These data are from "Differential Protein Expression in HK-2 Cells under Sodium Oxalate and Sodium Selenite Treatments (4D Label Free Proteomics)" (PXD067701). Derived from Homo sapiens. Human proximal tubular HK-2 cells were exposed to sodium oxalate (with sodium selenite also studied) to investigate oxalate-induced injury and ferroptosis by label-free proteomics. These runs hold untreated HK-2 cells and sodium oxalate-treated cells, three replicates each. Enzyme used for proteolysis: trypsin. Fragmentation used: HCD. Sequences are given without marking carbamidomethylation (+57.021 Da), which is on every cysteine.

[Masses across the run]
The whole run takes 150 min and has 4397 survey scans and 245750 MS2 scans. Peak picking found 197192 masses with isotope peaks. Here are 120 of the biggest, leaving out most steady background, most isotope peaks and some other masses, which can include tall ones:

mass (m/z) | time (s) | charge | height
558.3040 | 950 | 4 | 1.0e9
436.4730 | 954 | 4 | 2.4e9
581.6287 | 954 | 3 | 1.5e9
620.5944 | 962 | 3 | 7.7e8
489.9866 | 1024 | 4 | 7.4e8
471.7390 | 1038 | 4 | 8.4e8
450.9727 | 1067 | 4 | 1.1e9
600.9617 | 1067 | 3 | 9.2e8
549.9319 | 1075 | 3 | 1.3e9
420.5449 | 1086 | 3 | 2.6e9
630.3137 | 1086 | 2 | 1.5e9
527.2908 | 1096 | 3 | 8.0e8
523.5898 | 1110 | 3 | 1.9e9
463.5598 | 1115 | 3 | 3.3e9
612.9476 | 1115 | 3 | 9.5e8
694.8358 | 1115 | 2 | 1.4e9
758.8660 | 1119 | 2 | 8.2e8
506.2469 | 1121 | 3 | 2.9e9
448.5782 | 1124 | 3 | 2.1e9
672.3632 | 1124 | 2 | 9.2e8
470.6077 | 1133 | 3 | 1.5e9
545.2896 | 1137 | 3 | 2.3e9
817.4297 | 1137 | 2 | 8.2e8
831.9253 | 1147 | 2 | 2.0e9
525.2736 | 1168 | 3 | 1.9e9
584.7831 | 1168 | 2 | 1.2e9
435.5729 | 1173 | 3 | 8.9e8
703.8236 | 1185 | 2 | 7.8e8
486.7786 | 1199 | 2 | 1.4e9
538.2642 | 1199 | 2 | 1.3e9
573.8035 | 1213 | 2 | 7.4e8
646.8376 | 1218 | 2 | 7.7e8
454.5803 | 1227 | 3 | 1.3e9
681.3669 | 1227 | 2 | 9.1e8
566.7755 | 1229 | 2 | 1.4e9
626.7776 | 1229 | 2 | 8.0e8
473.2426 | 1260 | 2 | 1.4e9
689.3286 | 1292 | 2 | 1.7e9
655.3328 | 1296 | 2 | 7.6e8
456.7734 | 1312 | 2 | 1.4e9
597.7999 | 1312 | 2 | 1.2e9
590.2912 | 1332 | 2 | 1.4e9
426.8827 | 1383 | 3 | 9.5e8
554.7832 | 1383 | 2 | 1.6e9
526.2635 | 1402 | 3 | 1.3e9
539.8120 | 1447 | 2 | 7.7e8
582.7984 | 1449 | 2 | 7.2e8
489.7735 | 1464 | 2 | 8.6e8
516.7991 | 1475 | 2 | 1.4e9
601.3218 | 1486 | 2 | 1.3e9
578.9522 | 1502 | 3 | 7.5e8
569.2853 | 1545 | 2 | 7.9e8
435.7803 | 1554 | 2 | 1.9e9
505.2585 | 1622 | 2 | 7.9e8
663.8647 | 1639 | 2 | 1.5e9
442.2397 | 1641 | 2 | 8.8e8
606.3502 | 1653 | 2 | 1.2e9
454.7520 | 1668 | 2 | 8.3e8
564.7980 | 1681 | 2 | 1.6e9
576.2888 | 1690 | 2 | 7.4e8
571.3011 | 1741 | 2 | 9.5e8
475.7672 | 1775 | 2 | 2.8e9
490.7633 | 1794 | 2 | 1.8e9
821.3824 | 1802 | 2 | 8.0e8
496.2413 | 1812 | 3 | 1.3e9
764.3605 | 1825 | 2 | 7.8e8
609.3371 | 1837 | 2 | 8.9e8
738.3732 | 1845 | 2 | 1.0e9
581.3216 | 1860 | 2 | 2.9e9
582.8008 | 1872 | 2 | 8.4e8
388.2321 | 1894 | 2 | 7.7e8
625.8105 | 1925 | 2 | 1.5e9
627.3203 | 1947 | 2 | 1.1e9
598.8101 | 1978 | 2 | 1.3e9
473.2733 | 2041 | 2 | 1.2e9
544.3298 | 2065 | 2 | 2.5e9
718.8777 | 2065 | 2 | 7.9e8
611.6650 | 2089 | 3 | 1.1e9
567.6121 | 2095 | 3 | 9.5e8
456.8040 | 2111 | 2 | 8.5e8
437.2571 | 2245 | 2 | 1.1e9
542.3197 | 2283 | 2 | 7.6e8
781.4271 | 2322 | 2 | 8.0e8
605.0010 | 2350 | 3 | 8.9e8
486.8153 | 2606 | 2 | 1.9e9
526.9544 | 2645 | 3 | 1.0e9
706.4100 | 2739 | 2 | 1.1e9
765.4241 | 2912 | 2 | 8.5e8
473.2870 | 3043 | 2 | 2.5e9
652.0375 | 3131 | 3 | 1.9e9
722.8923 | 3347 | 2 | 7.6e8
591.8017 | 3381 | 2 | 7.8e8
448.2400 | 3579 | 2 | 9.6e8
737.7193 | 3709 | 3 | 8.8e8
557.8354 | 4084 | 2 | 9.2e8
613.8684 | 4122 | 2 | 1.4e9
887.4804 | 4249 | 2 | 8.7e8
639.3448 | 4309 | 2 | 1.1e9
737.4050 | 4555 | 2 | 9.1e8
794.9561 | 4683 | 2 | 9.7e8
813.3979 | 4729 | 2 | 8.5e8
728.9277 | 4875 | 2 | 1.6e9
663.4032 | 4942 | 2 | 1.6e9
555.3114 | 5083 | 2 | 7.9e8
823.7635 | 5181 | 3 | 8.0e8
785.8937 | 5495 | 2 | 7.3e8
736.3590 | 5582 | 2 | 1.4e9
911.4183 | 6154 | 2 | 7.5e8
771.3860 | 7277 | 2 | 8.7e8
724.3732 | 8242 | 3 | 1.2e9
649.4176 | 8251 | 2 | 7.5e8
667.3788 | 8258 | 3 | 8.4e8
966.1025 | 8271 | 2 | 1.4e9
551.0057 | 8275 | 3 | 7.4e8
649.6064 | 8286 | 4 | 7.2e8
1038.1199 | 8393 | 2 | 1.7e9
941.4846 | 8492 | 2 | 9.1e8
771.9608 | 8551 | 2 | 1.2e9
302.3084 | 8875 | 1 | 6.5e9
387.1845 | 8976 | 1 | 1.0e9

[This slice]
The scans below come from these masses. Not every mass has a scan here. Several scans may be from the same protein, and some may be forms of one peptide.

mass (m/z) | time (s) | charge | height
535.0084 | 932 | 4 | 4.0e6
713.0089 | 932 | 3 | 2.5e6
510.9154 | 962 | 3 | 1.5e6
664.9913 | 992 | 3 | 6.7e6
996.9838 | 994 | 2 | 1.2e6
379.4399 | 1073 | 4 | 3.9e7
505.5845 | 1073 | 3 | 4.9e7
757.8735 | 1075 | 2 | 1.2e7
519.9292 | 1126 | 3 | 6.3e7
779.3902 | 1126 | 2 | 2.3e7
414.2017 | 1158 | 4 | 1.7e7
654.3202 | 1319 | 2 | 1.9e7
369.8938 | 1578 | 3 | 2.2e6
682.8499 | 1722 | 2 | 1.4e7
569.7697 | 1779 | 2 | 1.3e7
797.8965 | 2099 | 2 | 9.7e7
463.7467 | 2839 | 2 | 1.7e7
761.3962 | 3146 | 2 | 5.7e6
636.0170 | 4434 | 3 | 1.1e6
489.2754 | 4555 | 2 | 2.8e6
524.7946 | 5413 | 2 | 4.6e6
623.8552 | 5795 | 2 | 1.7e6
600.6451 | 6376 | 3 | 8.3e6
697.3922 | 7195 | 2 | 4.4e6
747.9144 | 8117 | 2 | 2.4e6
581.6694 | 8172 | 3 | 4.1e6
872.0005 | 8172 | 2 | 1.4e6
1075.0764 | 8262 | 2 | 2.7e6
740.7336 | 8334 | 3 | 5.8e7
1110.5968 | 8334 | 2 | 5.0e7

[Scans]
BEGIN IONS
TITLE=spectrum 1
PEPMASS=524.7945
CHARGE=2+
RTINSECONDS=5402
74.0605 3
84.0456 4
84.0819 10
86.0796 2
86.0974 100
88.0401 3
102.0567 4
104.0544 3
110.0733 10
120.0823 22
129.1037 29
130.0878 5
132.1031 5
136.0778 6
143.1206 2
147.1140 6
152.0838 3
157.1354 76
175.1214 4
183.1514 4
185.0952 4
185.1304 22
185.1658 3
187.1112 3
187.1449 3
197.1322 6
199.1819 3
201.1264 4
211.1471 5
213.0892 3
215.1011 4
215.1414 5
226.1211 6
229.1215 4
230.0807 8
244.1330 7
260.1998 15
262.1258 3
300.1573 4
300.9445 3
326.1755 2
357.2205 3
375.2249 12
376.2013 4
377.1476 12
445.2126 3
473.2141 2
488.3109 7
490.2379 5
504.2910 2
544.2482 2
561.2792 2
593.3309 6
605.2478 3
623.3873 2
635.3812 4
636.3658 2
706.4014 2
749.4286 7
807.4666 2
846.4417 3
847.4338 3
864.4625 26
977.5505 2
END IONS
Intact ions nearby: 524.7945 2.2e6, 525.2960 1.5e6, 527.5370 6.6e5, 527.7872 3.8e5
Top hit: ALDNFLDKL [99%]
Protein: Elongation factor 2 (EEF2, P13639)
Annotation:
immonium L/I: 86.0974
a2+: 157.1354
y7+: 864.4625
b2+: 185.1304
immonium F: 120.0823
y2+: 260.1998
y3+: 375.2249
DNF internal: 377.1476
immonium K-NH3: 84.0819
DN internal: 230.0807
y6+: 749.4286
y4+: 488.3109
DK internal: 244.1330
LDNF internal: 490.2379
y1+: 132.1031
b3+: 300.1573
y5+: 635.3812
LD internal: 229.1215
LD-CO internal: 201.1264
y7-NH3+: 847.4338
y7-H2O+: 846.4417
y3-H2O+: 357.2205
immonium D: 88.0401
b5+: 561.2792
b5-NH3+: 544.2482
y8+: 977.5505

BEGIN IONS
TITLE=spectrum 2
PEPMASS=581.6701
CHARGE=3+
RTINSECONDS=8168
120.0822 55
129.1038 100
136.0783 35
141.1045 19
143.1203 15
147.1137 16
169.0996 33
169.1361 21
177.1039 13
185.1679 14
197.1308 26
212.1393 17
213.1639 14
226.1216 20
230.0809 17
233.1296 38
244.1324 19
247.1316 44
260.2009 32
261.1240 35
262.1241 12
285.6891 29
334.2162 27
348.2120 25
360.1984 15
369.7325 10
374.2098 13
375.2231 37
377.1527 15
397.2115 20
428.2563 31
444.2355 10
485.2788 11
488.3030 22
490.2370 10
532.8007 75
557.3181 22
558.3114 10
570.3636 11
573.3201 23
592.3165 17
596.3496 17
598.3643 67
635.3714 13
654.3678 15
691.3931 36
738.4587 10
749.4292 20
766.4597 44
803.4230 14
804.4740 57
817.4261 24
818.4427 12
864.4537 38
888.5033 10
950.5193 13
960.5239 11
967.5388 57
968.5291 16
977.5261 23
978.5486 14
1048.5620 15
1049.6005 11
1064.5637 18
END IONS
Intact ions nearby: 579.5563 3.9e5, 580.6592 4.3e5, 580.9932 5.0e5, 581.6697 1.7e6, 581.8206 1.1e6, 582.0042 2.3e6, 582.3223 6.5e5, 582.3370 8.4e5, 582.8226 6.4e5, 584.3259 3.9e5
Against scan 1, the neutral mass is about 694.41 Da heavier. Recurring here: scan 1's y2+, y3+, y4+, y5+, y6+ and y7+.
Top hit: GLKEGIPALDNFLDKL [99%]
Protein: Elongation factor 2 (EEF2, P13639)
Annotation:
b6+: 598.3643
immonium F: 120.0822
b8+: 766.4597
y7+: 864.4537
y3+: 375.2231
y2+: 260.2009
b4+: 428.2563
b7++: 348.2120
y8+: 977.5261
y10++: 573.3201
y4+: 488.3030
y6+: 749.4292
EGIP internal: 397.2115
b3-H2O++: 141.1045
DNF internal: 377.1527
y9+: 1048.5620
a2+: 143.1203
y5+: 635.3714
a6+: 570.3636
b5+: 485.2788
y8-NH3+: 960.5239
LDNF internal: 490.2370
a8+: 738.4587

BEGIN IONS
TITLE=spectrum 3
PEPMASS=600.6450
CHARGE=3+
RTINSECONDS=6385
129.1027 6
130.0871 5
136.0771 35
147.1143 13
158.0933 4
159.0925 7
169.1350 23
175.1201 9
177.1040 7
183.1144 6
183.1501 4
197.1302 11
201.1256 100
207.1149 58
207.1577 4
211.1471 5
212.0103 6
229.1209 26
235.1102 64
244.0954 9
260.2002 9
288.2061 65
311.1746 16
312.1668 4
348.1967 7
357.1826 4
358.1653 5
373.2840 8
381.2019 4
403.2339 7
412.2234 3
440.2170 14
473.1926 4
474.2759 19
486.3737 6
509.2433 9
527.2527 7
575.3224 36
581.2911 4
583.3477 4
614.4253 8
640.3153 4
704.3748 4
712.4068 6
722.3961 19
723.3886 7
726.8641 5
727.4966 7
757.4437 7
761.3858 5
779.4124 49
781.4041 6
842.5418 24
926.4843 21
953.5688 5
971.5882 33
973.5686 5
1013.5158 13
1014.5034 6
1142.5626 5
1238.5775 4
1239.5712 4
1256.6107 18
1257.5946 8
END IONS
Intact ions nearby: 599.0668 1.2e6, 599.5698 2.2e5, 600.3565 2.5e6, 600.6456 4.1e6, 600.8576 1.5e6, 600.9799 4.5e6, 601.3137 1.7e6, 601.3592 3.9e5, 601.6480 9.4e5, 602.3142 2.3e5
Top hit: AYLPVNESFGFTADLR [99%]
Protein: Elongation factor 2 (EEF2, P13639)
Annotation:
y2+: 288.2061
b2+: 235.1102
a2+: 207.1149
y7+: 779.4124
y5+: 575.3224
immonium Y: 136.0771
PV-CO internal: 169.1350
y8+: 926.4843
y4+: 474.2759
y6+: 722.3961
y11+: 1256.6107
PVN internal: 311.1746
PVNE internal: 440.2170
y9+: 1013.5158
PV internal: 197.1302
y1+: 175.1201
NE internal: 244.0954
y3+: 403.2339
PVNES internal: 527.2527
b3+: 348.1967
LP internal: 211.1471
y13++: 726.8641
y10+: 1142.5626
y7-H2O++: 381.2019
y11-NH3+: 1239.5712
y6-H2O+: 704.3748
LP-CO internal: 183.1501
y1-NH3+: 158.0933
Looks chimeric with: DLEDLQILIK, charge 2, m/z 600.36; its peaks: y1+ 147.1143, b2+ 229.1209, y2+ 260.2002, b3+ 358.1653, y3+ 373.2840, b4+ 473.1926, y4+ 486.3737, y7+ 842.5418, y8+ 971.5882

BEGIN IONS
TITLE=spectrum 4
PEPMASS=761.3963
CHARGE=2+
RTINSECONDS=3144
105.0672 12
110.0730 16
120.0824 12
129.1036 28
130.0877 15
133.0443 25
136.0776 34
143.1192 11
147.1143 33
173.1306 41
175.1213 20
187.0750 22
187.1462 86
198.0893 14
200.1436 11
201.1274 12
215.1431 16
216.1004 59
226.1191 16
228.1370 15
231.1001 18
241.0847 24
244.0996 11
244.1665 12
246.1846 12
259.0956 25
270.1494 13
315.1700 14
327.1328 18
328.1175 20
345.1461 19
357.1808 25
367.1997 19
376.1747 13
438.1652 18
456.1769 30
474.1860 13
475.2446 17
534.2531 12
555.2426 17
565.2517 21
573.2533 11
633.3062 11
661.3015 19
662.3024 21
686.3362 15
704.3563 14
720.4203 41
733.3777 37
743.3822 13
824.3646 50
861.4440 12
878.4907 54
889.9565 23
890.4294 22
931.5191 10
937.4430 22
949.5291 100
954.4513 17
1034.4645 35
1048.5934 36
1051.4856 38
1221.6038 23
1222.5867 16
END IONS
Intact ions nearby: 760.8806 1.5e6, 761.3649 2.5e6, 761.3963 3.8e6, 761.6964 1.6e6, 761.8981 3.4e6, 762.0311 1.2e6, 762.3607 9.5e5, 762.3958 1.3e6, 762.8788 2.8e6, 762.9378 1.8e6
Top hit: EESQVAGTPMFVVK [99%]
Protein: Elongation factor 2 (EEF2, P13639)
Annotation:
y9+: 949.5291
y8+: 878.4907
y6+: 720.4203
y10+: 1048.5934
y1+: 147.1143
b4-H2O+: 456.1769
y1-H2O+: 129.1036
b2+: 259.0956
b2-H2O+: 241.0847
b3-H2O+: 328.1175
ESQ internal: 345.1461
a2+: 231.1001
ESQ-H2O internal: 327.1328
b5-H2O+: 555.2426
PMFV internal: 475.2446
y1-NH3+: 130.0877
VAG internal: 228.1370
SQV internal: 315.1700
b4+: 474.1860
PMF internal: 376.1747
immonium F: 120.0824
y2+: 246.1846
b5+: 573.2533
y9-H2O+: 931.5191

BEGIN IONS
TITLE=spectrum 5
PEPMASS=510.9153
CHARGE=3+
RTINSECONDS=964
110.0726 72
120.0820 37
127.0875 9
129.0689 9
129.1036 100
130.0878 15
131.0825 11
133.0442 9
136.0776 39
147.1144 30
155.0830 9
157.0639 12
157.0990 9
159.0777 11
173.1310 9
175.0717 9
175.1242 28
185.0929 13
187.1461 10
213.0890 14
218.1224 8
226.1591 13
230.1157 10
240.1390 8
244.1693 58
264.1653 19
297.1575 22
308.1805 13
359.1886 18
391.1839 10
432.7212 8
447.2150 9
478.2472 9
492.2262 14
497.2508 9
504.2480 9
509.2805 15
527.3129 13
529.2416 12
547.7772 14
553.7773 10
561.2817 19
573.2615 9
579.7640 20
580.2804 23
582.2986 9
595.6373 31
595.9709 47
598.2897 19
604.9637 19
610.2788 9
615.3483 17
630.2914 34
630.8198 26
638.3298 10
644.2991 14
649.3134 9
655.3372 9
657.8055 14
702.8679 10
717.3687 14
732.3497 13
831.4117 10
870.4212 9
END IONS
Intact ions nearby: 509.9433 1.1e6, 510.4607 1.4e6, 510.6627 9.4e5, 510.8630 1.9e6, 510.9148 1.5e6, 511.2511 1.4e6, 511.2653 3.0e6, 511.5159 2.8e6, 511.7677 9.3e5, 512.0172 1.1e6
Top hit: GTITTFEHAHNM[Oxidation]R [85%]
Protein: Elongation factor 2 (EEF2, P13639)
Annotation:
immonium H: 110.0726
a3+: 244.1693
immonium F: 120.0820
y10++: 630.2914
y9++: 579.7640
y10-CH4SO++: 598.2897
y5+: 644.2991
y8++: 529.2416
a2+: 131.0825
b2+: 159.0777
y6++: 391.1839
y4+: 573.2615

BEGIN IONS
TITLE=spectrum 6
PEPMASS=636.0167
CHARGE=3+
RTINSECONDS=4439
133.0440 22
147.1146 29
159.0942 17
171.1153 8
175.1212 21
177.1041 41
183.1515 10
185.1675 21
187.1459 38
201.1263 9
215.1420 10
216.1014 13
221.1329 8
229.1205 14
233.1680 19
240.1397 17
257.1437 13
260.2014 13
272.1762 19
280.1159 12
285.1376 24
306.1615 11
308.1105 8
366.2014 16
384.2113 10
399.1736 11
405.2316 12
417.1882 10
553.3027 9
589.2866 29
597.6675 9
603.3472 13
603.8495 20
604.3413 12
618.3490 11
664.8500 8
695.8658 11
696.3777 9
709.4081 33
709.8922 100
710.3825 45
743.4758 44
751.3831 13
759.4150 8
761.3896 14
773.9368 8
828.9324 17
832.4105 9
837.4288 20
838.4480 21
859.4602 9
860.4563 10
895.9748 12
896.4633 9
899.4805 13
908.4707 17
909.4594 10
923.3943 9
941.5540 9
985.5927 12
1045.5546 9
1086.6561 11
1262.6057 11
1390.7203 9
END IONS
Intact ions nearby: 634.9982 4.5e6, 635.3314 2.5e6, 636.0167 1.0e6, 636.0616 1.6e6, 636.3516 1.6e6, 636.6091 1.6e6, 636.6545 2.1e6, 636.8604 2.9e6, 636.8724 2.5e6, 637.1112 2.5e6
Top hit: LNEIKDSVVAGFQWATK [45%]
Protein: Elongation factor 2 (EEF2, P13639), if the peptide is right
Annotation:
y1+: 147.1146
y7+: 837.4288
immonium W: 159.0942
y8+: 908.4707
b8+: 899.4805

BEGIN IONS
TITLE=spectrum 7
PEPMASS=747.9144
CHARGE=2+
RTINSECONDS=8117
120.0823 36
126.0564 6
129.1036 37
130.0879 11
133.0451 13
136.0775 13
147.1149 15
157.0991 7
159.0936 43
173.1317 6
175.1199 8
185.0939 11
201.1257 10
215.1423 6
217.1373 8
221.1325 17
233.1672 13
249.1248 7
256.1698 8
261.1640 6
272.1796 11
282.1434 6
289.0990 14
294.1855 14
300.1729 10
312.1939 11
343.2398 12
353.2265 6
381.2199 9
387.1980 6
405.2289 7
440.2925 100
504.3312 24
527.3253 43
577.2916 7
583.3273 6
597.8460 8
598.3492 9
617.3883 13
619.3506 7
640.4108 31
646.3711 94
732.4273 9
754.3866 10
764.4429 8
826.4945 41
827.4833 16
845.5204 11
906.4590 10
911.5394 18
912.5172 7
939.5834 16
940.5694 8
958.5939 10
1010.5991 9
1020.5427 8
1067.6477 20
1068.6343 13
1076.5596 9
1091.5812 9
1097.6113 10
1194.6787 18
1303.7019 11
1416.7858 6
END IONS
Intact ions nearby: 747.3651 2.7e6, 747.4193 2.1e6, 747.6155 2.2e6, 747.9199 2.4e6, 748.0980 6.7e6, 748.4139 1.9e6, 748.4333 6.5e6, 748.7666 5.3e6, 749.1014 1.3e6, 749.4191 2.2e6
Top hit: TFCQLILDPIFK [99%]
Protein: Elongation factor 2 (EEF2, P13639)
Annotation:
y1-H2O+: 129.1036
immonium F: 120.0823
y4+: 504.3312
a2+: 221.1325
y1+: 147.1149
y2+: 294.1855
immonium C(cam): 133.0451
y9-H2O+: 1068.6343
y7+: 845.5204
y1-NH3+: 130.0879
y8+: 958.5939
y6+: 732.4273
y8-H2O+: 940.5694
y5+: 619.3506
b2+: 249.1248

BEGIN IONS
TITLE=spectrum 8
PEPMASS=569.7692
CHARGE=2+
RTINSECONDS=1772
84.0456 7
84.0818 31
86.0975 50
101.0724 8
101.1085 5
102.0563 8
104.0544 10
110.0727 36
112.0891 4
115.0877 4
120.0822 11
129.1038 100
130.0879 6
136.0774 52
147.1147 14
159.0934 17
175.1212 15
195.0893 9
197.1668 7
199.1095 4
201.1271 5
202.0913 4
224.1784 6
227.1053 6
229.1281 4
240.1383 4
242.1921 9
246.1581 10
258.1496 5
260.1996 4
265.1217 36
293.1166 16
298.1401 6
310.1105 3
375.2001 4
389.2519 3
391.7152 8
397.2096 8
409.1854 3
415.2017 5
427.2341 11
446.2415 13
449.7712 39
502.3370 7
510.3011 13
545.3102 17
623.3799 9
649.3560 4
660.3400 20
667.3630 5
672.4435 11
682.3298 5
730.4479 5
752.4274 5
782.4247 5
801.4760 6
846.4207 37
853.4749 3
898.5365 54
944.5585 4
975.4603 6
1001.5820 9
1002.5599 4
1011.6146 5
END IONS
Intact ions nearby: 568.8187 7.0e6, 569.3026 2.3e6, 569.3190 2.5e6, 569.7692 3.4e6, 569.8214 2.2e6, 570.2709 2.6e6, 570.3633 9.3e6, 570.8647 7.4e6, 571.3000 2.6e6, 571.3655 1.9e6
Top hit: YEWDVAEAR [99%]
Protein: Elongation factor 2 (EEF2, P13639)
Annotation:
immonium Y: 136.0774
y7+: 846.4207
a2+: 265.1217
y6+: 660.3400
y5+: 545.3102
immonium W: 159.0934
b2+: 293.1166
y1+: 175.1212
y4+: 446.2415
y2+: 246.1581
immonium E: 102.0563
immonium E-H2O: 84.0456
y8+: 975.4603
y7-NH3++: 415.2017
immonium R-NH3: 112.0891
y3+: 375.2001

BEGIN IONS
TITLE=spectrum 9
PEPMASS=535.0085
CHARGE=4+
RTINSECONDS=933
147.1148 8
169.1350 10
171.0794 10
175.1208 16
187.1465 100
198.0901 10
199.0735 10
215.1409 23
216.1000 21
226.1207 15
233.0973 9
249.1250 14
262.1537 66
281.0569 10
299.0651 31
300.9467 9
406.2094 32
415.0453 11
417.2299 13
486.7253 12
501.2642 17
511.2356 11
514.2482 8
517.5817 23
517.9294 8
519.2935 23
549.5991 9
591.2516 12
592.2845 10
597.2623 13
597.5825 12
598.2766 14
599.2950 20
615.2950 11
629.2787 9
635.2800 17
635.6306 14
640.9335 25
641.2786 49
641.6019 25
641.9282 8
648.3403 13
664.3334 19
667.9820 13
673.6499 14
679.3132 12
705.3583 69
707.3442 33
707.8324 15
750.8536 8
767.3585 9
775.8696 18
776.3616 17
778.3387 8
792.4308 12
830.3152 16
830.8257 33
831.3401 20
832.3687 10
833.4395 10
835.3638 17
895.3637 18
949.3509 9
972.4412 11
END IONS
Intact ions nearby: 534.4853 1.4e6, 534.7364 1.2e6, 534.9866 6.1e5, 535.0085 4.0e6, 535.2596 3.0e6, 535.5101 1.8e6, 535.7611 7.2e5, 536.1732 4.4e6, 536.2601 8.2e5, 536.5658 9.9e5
Top hit: TNEEIHSESYNKGEISSGR [99%]
Protein: Biorientation of chromosomes in cell division protein 1-like 1 (BOD1L1, Q8NFC6)
Annotation:
y7+: 705.3583
y13++: 707.3442
y4+: 406.2094
y5+: 519.2935
y14+++: 517.5817
b2+: 216.1000
y11++: 599.2950
y14++: 775.8696
y1+: 175.1208
b12-H2O++: 707.8324
y6+: 648.3403
y8++: 417.2299
y18+++: 679.3132
b2-NH3+: 199.0735
b2-H2O+: 198.0901
y8+: 833.4395
y14-NH3++: 767.3585

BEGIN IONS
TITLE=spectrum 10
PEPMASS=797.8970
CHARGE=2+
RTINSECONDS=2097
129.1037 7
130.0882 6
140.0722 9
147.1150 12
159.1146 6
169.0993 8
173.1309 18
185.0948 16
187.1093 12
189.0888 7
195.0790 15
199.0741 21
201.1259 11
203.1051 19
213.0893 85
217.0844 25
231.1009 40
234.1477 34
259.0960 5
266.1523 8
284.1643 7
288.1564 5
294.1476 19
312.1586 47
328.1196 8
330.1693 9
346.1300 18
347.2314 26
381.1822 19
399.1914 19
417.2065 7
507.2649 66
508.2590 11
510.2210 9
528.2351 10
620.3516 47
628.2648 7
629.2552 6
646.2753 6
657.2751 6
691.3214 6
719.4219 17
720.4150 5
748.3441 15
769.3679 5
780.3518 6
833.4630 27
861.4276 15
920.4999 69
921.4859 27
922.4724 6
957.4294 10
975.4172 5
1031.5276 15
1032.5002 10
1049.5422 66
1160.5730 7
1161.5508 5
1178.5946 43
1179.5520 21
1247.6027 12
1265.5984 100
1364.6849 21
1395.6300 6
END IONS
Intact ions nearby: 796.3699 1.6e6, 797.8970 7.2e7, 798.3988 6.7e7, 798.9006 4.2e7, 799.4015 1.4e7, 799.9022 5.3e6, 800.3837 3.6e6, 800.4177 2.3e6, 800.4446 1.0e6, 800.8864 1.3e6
Top hit: ETVSEESNVLCLSK [99%]
Protein: Elongation factor 2 (EEF2, P13639)
Annotation:
b2-H2O+: 213.0893
y8+: 920.4999
y9+: 1049.5422
y4+: 507.2649
y5+: 620.3516
b3-H2O+: 312.1586
y10+: 1178.5946
b2+: 231.1009
y2+: 234.1477
y7+: 833.4630
y3+: 347.2314
SE internal: 217.0844
y12+: 1364.6849
SE-H2O internal: 199.0741
a2+: 203.1051
b4-H2O+: 399.1914
SEE internal: 346.1300
TV-CO internal: 173.1309
y6+: 719.4219
y9-H2O+: 1031.5276
y11-H2O+: 1247.6027
y1+: 147.1150
VS internal: 187.1093
TV internal: 201.1259
b5-H2O+: 528.2351
b9-H2O+: 957.4294
y9-NH3+: 1032.5002
b3+: 330.1693
VS-H2O internal: 169.0993
SEE-H2O internal: 328.1196
y1-H2O+: 129.1037
SE-CO internal: 189.0888
y10-H2O+: 1160.5730
b4+: 417.2065
b6-H2O+: 657.2751
VS-CO internal: 159.1146
y1-NH3+: 130.0882
TVS internal: 288.1564
EE internal: 259.0960
y10-NH3+: 1161.5508

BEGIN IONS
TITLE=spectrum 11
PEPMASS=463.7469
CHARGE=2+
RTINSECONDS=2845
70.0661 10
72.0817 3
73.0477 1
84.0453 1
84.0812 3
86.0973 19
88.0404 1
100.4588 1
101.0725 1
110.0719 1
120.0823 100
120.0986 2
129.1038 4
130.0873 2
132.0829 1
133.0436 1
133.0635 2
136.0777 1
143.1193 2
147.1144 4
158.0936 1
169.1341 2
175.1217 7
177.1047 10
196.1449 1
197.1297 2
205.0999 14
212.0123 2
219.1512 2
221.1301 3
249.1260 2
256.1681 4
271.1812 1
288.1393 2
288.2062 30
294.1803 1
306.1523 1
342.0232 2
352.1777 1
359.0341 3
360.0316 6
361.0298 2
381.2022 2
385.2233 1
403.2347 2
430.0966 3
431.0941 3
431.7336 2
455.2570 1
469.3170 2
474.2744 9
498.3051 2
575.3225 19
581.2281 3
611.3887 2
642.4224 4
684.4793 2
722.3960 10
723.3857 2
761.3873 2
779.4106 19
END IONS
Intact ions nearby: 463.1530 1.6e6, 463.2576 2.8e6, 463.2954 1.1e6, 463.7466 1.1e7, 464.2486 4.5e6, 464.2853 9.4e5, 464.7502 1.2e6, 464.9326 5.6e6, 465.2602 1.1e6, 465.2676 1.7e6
Compared with scan 3, the neutral mass is about 873.43 Da lighter. Recurring here: that scan's y1+, y2+, y3+, y4+, y5+, y6+ and y7+.
Top hit: FGFTADLR [99%]
Protein: Elongation factor 2 (EEF2, P13639)
Annotation:
immonium F: 120.0823
y2+: 288.2062
immonium L/I: 86.0973
y7+: 779.4106
y5+: 575.3225
b2+: 205.0999
a2+: 177.1047
y6+: 722.3960
y4+: 474.2744
y1+: 175.1217
FT-CO internal: 221.1301
y7-H2O++: 381.2022
y3+: 403.2347
FT internal: 249.1260
y3-H2O+: 385.2233
y1-NH3+: 158.0936
y2-NH3+: 271.1812
immonium D: 88.0404

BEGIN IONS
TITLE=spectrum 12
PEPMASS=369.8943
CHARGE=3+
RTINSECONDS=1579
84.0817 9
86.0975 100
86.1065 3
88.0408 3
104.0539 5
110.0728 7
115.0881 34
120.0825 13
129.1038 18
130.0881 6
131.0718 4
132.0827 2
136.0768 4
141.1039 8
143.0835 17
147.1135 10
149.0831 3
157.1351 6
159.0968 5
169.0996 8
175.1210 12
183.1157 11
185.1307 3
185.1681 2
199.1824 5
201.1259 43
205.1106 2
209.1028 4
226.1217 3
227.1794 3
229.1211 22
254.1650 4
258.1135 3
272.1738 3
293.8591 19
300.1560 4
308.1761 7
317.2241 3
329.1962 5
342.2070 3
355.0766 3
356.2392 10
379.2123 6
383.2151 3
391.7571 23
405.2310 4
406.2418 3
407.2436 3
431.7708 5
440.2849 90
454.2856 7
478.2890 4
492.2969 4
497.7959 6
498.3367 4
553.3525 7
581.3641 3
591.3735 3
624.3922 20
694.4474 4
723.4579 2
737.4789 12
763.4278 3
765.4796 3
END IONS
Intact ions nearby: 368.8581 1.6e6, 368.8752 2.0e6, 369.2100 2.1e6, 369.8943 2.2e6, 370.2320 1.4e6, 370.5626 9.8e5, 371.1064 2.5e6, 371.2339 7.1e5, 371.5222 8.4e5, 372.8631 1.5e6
Top hit: AADLLAVHAVK [99%]
Protein: Biorientation of chromosomes in cell division protein 1-like 1 (BOD1L1, Q8NFC6)
Annotation:
immonium L/I: 86.0975
a2+: 115.0881
y6+: 624.3922
y1-H2O+: 129.1038
b2+: 143.0835
y7+: 737.4789
y1+: 147.1135
immonium K-NH3: 84.0817
y4+: 454.2856
AVH internal: 308.1761
immonium H: 110.0728
y5+: 553.3525
y1-NH3+: 130.0881
AVHA internal: 379.2123
VHAV internal: 407.2436
y3+: 317.2241
b3+: 258.1135
immonium D: 88.0408
DLL internal: 342.2070

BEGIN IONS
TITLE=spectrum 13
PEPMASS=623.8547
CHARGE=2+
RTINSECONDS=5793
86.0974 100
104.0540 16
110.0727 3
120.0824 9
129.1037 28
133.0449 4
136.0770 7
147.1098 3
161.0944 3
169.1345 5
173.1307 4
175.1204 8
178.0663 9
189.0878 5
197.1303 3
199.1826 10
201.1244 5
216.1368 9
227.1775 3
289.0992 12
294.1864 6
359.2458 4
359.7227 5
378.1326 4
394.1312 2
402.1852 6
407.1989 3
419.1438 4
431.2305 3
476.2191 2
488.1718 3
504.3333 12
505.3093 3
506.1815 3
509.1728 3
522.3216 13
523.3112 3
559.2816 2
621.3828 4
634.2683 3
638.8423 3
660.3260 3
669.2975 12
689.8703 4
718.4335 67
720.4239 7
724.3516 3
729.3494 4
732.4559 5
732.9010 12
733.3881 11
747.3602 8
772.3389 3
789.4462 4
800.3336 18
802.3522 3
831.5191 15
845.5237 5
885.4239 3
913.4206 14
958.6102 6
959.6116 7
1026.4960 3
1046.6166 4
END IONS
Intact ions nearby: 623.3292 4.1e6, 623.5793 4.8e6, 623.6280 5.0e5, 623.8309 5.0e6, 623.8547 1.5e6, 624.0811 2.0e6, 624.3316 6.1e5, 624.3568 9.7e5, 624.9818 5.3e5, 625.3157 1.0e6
Top hit: no peptide assigned

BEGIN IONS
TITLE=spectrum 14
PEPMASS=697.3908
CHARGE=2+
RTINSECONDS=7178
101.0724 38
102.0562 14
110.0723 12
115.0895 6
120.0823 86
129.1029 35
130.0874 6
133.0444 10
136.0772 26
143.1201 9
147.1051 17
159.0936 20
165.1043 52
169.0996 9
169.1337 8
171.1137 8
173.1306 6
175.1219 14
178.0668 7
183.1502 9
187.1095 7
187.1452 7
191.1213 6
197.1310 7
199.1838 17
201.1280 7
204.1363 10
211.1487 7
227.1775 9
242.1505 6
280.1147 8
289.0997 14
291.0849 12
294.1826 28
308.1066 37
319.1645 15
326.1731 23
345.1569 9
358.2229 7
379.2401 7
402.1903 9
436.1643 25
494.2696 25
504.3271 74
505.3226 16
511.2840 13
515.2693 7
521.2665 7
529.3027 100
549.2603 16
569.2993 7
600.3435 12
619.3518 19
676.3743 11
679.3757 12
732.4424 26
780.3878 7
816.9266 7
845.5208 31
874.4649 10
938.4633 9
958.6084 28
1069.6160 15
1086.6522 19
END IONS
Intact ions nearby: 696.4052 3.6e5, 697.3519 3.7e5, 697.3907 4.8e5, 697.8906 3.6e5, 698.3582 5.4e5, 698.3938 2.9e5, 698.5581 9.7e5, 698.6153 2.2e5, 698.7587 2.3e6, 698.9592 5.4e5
Compared with scan 7, the neutral mass is about 101.05 Da lighter. The peaks in common include that scan's y2+, y4+, y5+, y6+, y7+ and y8+.
Top hit: FCQLILDPIFK [99%]
Protein: Elongation factor 2 (EEF2, P13639)
Annotation:
immonium F: 120.0823
y4+: 504.3271
immonium Q: 101.0724
b2+: 308.1066
y1-H2O+: 129.1029
y7+: 845.5208
y2+: 294.1826
y8+: 958.6084
y6+: 732.4424
b3+: 436.1643
LDP internal: 326.1731
y5+: 619.3518
y9+: 1086.6522
b4+: 549.2603
y9-NH3+: 1069.6160
immonium C(cam): 133.0444
a2+: 280.1147
CQLI internal: 515.2693
y1-NH3+: 130.0874

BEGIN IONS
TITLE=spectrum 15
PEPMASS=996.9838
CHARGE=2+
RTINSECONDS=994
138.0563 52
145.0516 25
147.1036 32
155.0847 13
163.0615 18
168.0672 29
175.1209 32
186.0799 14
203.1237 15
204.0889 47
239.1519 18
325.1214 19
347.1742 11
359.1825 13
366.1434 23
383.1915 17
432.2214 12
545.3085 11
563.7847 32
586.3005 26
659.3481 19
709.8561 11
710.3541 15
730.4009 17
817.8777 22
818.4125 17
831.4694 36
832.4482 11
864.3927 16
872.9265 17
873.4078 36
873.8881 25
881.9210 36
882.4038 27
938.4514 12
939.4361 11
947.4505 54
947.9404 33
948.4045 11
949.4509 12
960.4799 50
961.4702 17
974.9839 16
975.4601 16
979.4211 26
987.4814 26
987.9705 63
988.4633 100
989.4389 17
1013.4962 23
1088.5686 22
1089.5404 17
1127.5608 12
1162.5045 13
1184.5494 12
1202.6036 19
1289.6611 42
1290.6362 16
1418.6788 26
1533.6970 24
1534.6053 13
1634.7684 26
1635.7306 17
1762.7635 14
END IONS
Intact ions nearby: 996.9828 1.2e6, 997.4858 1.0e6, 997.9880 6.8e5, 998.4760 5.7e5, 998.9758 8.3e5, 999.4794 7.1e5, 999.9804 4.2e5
Top hit: VMQTDESNKETANLQER [99%]
Protein: Biorientation of chromosomes in cell division protein 1-like 1 (BOD1L1, Q8NFC6)
Annotation:
p-NH3++: 988.4633
p-H2O++: 987.9705
y16++: 947.4505
y8+: 960.4799
y11+: 1289.6611
y15-NH3++: 873.4078
y15++: 881.9210
y1+: 175.1209
y12+: 1418.6788
y14+: 1634.7684
y13+: 1533.6970
y14++: 817.8777
y9+: 1088.5686
y10+: 1202.6036
y5+: 659.3481
a2+: 203.1237
y12++ iso1: 710.3541
b10+: 1162.5045
y3+: 432.2214
y4+: 545.3085
y12++: 709.8561

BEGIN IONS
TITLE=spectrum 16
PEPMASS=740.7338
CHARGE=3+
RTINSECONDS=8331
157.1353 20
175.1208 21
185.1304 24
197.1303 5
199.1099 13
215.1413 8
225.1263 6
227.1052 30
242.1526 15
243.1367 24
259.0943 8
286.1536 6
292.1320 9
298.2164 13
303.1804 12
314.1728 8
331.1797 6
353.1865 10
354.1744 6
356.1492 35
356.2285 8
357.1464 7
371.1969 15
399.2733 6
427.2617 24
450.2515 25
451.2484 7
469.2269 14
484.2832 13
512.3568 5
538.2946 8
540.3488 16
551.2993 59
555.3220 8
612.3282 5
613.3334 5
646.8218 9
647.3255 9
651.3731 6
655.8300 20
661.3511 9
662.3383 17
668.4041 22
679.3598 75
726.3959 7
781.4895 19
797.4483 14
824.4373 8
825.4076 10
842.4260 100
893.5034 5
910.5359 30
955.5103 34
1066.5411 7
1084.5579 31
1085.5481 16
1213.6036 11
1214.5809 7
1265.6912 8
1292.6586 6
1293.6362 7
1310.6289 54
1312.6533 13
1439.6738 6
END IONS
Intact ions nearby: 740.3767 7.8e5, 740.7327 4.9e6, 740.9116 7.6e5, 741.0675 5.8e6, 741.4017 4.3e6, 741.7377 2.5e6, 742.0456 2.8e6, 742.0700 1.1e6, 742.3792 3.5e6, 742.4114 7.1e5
Top hit: ALLELQLEPEELYQTFQR [99%]
Protein: Elongation factor 2 (EEF2, P13639)
Annotation:
y6+: 842.4260
y5+: 679.3598
y4+: 551.2993
EPE internal: 356.1492
y7+: 955.5103
y8+: 1084.5579
EP internal: 227.1052
b8+: 910.5359
y3+: 450.2515
b2+: 185.1304
b4+: 427.2617
LE internal: 243.1367
b6+: 668.4041
y1+: 175.1208
a2+: 157.1353
y10++: 655.8300
b7+: 781.4895
y5-NH3+: 662.3383
b5+: 540.3488
LQ internal: 242.1526
ELQ internal: 371.1969
EP-CO internal: 199.1099
b3+: 298.2164
LELQ internal: 484.2832
y2+: 303.1804
y9+: 1213.6036
ELQ-H2O internal: 353.1865
y5-H2O+: 661.3511
YQ internal: 292.1320
y10-H2O++ iso1: 647.3255
y10-H2O++: 646.8218
LE-CO internal: 215.1413
EE internal: 259.0943
y8-H2O+: 1066.5411
y10-NH3+: 1293.6362
b6-NH3+: 651.3731
y5-H2O++: 331.1797
y2-NH3+: 286.1536
LE-H2O internal: 225.1263
b8-NH3+: 893.5034

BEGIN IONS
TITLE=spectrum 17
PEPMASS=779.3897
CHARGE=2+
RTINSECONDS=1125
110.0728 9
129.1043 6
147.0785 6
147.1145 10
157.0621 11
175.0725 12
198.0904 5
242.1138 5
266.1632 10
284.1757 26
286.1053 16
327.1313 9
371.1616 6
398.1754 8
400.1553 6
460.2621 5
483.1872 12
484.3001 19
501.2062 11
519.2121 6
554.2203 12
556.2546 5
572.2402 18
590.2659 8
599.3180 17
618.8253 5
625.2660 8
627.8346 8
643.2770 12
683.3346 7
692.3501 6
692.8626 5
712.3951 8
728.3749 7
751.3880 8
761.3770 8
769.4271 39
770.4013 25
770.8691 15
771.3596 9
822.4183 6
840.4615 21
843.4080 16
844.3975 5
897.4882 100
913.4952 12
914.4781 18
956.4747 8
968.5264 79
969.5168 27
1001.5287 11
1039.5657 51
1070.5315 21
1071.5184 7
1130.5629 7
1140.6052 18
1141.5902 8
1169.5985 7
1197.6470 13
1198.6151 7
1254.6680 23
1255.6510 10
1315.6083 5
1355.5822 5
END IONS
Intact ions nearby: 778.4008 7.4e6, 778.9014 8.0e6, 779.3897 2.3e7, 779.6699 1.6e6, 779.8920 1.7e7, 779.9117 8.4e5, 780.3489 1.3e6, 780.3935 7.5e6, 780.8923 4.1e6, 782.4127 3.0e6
Top hit: GTTEVNIDSETVHR [90%]
Protein: Biorientation of chromosomes in cell division protein 1-like 1 (BOD1L1, Q8NFC6)
Annotation:
y9+: 1070.5315
y7+: 843.4080
p-NH3++: 770.8691
immonium H: 110.0728
y6+: 728.3749
y10+: 1169.5985
b4-H2O+: 371.1616
b3-H2O+: 242.1138

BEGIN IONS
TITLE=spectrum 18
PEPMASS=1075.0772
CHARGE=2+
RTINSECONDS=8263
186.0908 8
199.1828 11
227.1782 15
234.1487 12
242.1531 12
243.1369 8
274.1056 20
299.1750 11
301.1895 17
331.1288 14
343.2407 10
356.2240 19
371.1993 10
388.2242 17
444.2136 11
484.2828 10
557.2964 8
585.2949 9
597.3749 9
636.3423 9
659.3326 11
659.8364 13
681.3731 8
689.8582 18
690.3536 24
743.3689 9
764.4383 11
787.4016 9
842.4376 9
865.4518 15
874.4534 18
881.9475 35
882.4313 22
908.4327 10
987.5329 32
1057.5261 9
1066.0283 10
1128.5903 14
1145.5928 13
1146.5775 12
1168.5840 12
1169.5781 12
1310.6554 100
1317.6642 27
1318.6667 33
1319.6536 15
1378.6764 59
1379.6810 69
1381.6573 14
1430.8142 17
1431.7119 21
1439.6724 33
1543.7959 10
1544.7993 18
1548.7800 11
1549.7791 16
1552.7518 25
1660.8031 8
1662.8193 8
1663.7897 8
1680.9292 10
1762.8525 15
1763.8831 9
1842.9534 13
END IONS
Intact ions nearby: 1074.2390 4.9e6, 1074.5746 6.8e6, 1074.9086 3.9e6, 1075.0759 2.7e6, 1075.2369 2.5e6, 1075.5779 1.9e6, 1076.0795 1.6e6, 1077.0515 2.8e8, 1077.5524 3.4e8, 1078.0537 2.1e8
Compared with scan 16, this peptide measures about 71.04 Da lighter. Shared peaks include scan 16's y6+. Shifted by that mass: that scan's b3+ to 227.1782 (b2+ here), b4+ to 356.2240 (b3+ here), b6+ to 597.3749 (b5+ here).
Top hit: LLELQLEPEELYQTFQR [70%]
Protein: Elongation factor 2 (EEF2, P13639), if the peptide is right
Annotation:
y10+: 1310.6554
y11+: 1439.6724
y12+: 1552.7518
b3+: 356.2240
b2+: 227.1782
a2+: 199.1828
b5+: 597.3749
y6+: 842.4376
y13-NH3+: 1663.7897
y13-H2O+: 1662.8193

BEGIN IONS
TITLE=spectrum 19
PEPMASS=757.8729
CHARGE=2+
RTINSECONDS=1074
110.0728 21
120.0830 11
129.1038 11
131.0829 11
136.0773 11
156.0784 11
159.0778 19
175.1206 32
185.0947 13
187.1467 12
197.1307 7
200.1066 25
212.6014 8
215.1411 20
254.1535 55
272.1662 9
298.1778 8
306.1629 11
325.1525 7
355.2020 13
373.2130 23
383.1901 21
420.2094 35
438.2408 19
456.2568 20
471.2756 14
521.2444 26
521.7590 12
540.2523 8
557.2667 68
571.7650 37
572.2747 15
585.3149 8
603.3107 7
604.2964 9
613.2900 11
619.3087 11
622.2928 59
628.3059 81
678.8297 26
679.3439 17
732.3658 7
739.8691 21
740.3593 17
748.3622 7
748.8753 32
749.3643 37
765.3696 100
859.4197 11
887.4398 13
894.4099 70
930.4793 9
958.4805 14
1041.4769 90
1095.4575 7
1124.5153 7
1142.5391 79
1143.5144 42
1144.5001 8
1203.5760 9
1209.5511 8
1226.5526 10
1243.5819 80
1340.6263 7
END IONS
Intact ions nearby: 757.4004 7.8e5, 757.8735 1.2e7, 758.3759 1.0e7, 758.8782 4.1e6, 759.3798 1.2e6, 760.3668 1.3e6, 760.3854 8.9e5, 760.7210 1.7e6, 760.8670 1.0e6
Relative to scan 5, this peptide measures about 15.99 Da lighter. The peaks in common include scan 5's b2+. Moved by the same mass, divided by the ion's charge: that scan's y4+ to 557.2667, y5+ to 628.3059, y6++ to 383.1901, y8++ to 521.2444, y9++ to 571.7650.
Top hit: GTITTFEHAHNMR [99%]
Protein: Elongation factor 2 (EEF2, P13639)
Annotation:
y6+: 765.3696
y8+: 1041.4769
y5+: 628.3059
y10+: 1243.5819
y9+: 1142.5391
y7+: 894.4099
y4+: 557.2667
y10++: 622.2928
b3-H2O+: 254.1535
p-NH3++: 749.3643
y9++: 571.7650
y3+: 420.2094
y1+: 175.1206
p-H2O++: 748.8753
y8++: 521.2444
y11++: 678.8297
b4+: 373.2130
y6++: 383.1901
immonium H: 110.0728
b5-H2O+: 456.2568
TI internal: 215.1411
b2+: 159.0778
b9+: 958.4805
b8+: 887.4398
b4-H2O+: 355.2020
TI-CO internal: 187.1467
a2+: 131.0829
y2+: 306.1629
immonium F: 120.0830
y10-H2O++: 613.2900
y10-NH3+: 1226.5526
b3+: 272.1662
a9+: 930.4793
TI-H2O internal: 197.1307
b6-H2O+: 603.3107
b7-H2O+: 732.3658
y9-H2O+: 1124.5153
b12+: 1340.6263

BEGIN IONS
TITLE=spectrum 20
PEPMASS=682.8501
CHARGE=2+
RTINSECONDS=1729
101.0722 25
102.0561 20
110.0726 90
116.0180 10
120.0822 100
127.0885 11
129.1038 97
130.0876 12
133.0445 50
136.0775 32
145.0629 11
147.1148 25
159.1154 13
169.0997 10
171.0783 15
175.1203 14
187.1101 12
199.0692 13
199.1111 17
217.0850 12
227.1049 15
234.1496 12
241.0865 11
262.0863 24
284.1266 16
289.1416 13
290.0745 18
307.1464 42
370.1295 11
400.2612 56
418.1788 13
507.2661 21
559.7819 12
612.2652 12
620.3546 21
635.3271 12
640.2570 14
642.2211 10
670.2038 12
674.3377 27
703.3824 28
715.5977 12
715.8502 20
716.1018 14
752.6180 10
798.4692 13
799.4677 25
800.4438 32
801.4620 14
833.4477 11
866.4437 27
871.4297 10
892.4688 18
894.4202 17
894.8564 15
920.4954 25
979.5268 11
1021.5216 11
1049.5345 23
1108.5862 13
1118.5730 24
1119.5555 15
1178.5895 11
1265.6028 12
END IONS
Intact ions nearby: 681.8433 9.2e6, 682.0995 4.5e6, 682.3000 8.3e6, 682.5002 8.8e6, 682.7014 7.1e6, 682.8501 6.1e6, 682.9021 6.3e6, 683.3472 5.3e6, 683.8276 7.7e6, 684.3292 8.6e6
Relative to scan 10, this peptide measures about 230.09 Da lighter. Shared peaks include that scan's y1+, y2+, y4+, y5+, y7+, y8+, y9+ and y10+. Shifted by that mass: scan 10's b4+ to 187.1101 (b2+ here).
Top hit: VSEESNVLCLSK [99%]
Protein: Elongation factor 2 (EEF2, P13639)
Annotation:
y1-H2O+: 129.1038
immonium C(cam): 133.0445
p-NH3++: 674.3377
y1+: 147.1148
y8+: 920.4954
y9+: 1049.5345
y4+: 507.2661
y5+: 620.3546
immonium E: 102.0561
a2+: 159.1154
y1-NH3+: 130.0876
y11+: 1265.6028
y2+: 234.1496
b2+: 187.1101
y7+: 833.4477
y10+: 1178.5895
b2-H2O+: 169.0997

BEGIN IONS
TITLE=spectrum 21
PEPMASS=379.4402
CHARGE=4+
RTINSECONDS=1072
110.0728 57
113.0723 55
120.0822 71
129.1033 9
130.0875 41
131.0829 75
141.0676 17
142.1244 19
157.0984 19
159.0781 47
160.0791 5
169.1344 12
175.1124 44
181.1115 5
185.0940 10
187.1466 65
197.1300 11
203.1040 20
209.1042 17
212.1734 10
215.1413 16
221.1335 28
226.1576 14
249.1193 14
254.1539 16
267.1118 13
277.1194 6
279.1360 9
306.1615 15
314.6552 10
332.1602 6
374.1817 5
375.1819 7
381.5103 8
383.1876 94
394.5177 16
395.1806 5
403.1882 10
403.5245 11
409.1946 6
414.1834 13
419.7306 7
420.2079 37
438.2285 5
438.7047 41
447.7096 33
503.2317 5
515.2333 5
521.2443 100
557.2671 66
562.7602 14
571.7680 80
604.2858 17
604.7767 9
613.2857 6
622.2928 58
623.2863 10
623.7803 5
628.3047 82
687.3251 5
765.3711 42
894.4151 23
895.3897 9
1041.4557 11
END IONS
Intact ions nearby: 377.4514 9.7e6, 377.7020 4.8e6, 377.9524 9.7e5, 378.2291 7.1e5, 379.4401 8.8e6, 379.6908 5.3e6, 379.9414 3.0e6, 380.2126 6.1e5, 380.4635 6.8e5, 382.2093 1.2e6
Same neutral mass as scan 19, in a different charge state and at about the same time. Shared peaks include scan 19's y4+, y5+, y6+, y6++, y7+, y8++, y9++ and y10++.
Top hit: GTITTFEHAHNMR [99%]
Protein: Elongation factor 2 (EEF2, P13639)
Annotation:
y8++: 521.2443
y6++: 383.1876
y5+: 628.3047
y9++: 571.7680
a2+: 131.0829
immonium F: 120.0822
y4+: 557.2671
TI-CO internal: 187.1466
y10++: 622.2928
immonium H: 110.0728
b2+: 159.0781
y6+: 765.3711
y7-H2O++: 438.7047
y3+: 420.2079
y7++: 447.7096
y7+: 894.4151
TT internal: 203.1040
HA internal: 209.1042
b2-H2O+: 141.0676
TI internal: 215.1413
b3-H2O+: 254.1539
y2+: 306.1615
y9-H2O++: 562.7602
FEH internal: 414.1834
EH internal: 267.1118
TI-H2O internal: 197.1300
y5++: 314.6552
TT-H2O internal: 185.0940
y3-NH3+: 403.1882
y4++: 279.1360
y9+++: 381.5103
p-NH3++++: 375.1819
y10-H2O++: 613.2857
FE internal: 277.1194
HA-CO internal: 181.1115
TFEH internal: 515.2333

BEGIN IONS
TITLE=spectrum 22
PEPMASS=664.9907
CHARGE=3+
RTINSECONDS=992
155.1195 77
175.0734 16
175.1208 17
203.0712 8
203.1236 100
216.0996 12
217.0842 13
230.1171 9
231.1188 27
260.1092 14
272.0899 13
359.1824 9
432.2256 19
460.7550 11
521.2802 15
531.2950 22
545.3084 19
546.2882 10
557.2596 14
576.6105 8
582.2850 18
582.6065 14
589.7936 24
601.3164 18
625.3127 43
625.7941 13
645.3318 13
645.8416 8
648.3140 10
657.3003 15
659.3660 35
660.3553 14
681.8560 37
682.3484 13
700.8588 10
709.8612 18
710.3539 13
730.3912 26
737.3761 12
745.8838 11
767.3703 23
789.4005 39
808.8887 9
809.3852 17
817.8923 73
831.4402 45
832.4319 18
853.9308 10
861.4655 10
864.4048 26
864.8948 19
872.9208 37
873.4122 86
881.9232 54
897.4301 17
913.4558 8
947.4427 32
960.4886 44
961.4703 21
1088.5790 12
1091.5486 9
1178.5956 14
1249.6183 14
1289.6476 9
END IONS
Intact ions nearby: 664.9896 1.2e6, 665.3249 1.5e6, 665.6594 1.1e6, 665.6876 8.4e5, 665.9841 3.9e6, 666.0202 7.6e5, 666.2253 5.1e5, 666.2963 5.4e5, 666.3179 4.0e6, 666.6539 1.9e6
The same neutral mass as scan 15, at another charge and at about the same time. The peaks in common include scan 15's y4+, y8+, y9+, y11+, y12++, y14++, y15++ and y16++.
Top hit: VMQTDESNKETANLQER [99%]
Protein: Biorientation of chromosomes in cell division protein 1-like 1 (BOD1L1, Q8NFC6)
Annotation:
a2+: 203.1236
y15-NH3++: 873.4122
y14++: 817.8923
y15++: 881.9232
y7+: 831.4402
y8+: 960.4886
y15-H2O++: 872.9208
y16++: 947.4427
b2+: 231.1188
y6+: 730.3912
y13++: 767.3703
y3+: 432.2256
y4+: 545.3084
y12++: 709.8612
y1+: 175.1208
y14-NH3++: 809.3852
MQ internal: 260.1092
TD internal: 217.0842
y11++: 645.3318
y9+: 1088.5790
y11+: 1289.6476
QT internal: 230.1171
y14-H2O++: 808.8887
b3+: 359.1824

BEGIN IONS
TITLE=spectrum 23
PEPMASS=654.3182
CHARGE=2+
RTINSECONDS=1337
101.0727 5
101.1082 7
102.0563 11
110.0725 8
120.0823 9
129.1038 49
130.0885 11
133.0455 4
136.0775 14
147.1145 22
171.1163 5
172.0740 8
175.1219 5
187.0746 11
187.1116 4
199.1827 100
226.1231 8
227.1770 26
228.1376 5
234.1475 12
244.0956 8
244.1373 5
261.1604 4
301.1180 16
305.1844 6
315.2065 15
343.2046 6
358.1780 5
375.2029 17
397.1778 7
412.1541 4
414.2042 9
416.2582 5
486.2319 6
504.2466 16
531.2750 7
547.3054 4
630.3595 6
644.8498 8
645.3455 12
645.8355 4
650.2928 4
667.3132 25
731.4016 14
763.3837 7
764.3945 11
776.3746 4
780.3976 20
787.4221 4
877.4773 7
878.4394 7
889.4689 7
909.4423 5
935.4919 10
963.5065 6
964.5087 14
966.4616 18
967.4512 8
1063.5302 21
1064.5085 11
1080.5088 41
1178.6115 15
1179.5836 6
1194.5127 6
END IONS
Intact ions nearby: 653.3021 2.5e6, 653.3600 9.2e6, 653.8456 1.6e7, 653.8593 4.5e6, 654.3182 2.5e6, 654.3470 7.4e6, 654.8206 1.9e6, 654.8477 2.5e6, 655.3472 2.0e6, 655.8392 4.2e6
Top hit: EGGEGFTVDTPAK [99%]
Protein: Biorientation of chromosomes in cell division protein 1-like 1 (BOD1L1, Q8NFC6)
Annotation:
y1-H2O+: 129.1038
y1+: 147.1145
y3+: 315.2065
y7+: 731.4016
y1-NH3+: 130.0885
a1+: 102.0563
b2+: 187.0746
y9+: 935.4919
immonium F: 120.0823
b3+: 244.0956
immonium K: 101.1082
y6+: 630.3595
y4+: 416.2582
b5-H2O+: 412.1541

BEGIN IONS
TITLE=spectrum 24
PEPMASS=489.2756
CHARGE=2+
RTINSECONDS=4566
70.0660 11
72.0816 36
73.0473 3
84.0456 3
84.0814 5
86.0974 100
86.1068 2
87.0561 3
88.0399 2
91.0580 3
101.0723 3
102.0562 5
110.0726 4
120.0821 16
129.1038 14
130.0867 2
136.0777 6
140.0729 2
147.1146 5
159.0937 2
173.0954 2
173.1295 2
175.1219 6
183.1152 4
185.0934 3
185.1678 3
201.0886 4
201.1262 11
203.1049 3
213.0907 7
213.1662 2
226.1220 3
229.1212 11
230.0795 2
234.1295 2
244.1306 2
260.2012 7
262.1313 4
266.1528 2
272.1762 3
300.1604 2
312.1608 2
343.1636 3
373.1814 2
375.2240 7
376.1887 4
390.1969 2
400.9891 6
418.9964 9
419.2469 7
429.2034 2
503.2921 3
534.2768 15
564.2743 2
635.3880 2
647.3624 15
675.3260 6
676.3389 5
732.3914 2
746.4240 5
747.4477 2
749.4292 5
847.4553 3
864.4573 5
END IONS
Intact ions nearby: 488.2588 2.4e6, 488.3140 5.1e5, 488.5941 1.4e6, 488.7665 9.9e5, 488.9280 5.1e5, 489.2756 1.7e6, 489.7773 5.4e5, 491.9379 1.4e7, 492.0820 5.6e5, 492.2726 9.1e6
Relative to scan 1, this peptide measures about 71.04 Da lighter. Shared peaks include that scan's y2+, y3+, y5+, y6+ and y7+. Shifted by that mass: that scan's b3+ to 229.1212 (b2+ here).
Top hit: LDNFLDKL [55%]
Protein: Elongation factor 2 (EEF2, P13639), if the peptide is right
Annotation:
immonium L/I: 86.0974
immonium F: 120.0821
a2+: 201.1262
b2+: 229.1212
y2+: 260.2012
y3+: 375.2240
y6+: 749.4292
y7+: 864.4573
immonium K-NH3: 84.0814
FLD internal: 376.1887
b3+: 343.1636
immonium N: 87.0561
y5+: 635.3880
y6-NH3+: 732.3914
immonium D: 88.0399

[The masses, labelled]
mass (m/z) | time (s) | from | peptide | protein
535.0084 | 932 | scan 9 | TNEEIHSESYNKGEISSGR | BOD1L1
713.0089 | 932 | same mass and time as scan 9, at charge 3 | TNEEIHSESYNKGEISSGR | BOD1L1
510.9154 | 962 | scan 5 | GTITTFEHAHNM[Oxidation]R | EEF2
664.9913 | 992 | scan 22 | VMQTDESNKETANLQER | BOD1L1
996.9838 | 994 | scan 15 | VMQTDESNKETANLQER | BOD1L1
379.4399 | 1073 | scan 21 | GTITTFEHAHNMR | EEF2
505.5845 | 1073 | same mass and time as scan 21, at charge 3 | GTITTFEHAHNMR | EEF2
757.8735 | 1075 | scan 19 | GTITTFEHAHNMR | EEF2
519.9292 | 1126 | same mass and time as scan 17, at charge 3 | GTTEVNIDSETVHR | BOD1L1
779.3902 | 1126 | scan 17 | GTTEVNIDSETVHR | BOD1L1
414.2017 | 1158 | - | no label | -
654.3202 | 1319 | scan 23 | EGGEGFTVDTPAK | BOD1L1
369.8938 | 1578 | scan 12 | AADLLAVHAVK | BOD1L1
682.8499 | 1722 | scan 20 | VSEESNVLCLSK | EEF2
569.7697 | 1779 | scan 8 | YEWDVAEAR | EEF2
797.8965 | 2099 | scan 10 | ETVSEESNVLCLSK | EEF2
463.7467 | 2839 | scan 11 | FGFTADLR | EEF2
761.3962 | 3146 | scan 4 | EESQVAGTPMFVVK | EEF2
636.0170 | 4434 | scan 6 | LNEIKDSVVAGFQWATK (only a guess) | EEF2, if the peptide is right
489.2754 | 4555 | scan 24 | LDNFLDKL (uncertain) | EEF2, if the peptide is right
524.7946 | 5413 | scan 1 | ALDNFLDKL | EEF2
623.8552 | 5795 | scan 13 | no label | -
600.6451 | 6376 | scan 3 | AYLPVNESFGFTADLR | EEF2
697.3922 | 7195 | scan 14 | FCQLILDPIFK | EEF2
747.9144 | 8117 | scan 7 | TFCQLILDPIFK | EEF2
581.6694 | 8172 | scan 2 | GLKEGIPALDNFLDKL | EEF2
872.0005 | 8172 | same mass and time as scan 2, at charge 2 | GLKEGIPALDNFLDKL | EEF2
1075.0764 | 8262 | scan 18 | LLELQLEPEELYQTFQR (uncertain) | EEF2, if the peptide is right
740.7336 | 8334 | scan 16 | ALLELQLEPEELYQTFQR | EEF2
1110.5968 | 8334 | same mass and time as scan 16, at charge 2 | ALLELQLEPEELYQTFQR | EEF2

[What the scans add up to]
- Scans 1, 2, 3, 4, 5, 7, 8, 10, 11, 14, 16, 19, 20 and 21: 12 peptides of Elongation factor 2 (EEF2, P13639). These scans cover residues 163-180, 288-299, 483-495, 581-594, 639-647, 772-801 and 843-858 of its 858 residues. Scans 6, 18 and 24 may belong here too.
- Scans 9, 12, 15, 17, 22 and 23: 5 peptides of Biorientation of chromosomes in cell division protein 1-like 1 (BOD1L1, Q8NFC6). These scans cover residues 1227-1240, 1345-1357, 1627-1637, 2724-2742 and 2913-2929 of its 3051 residues.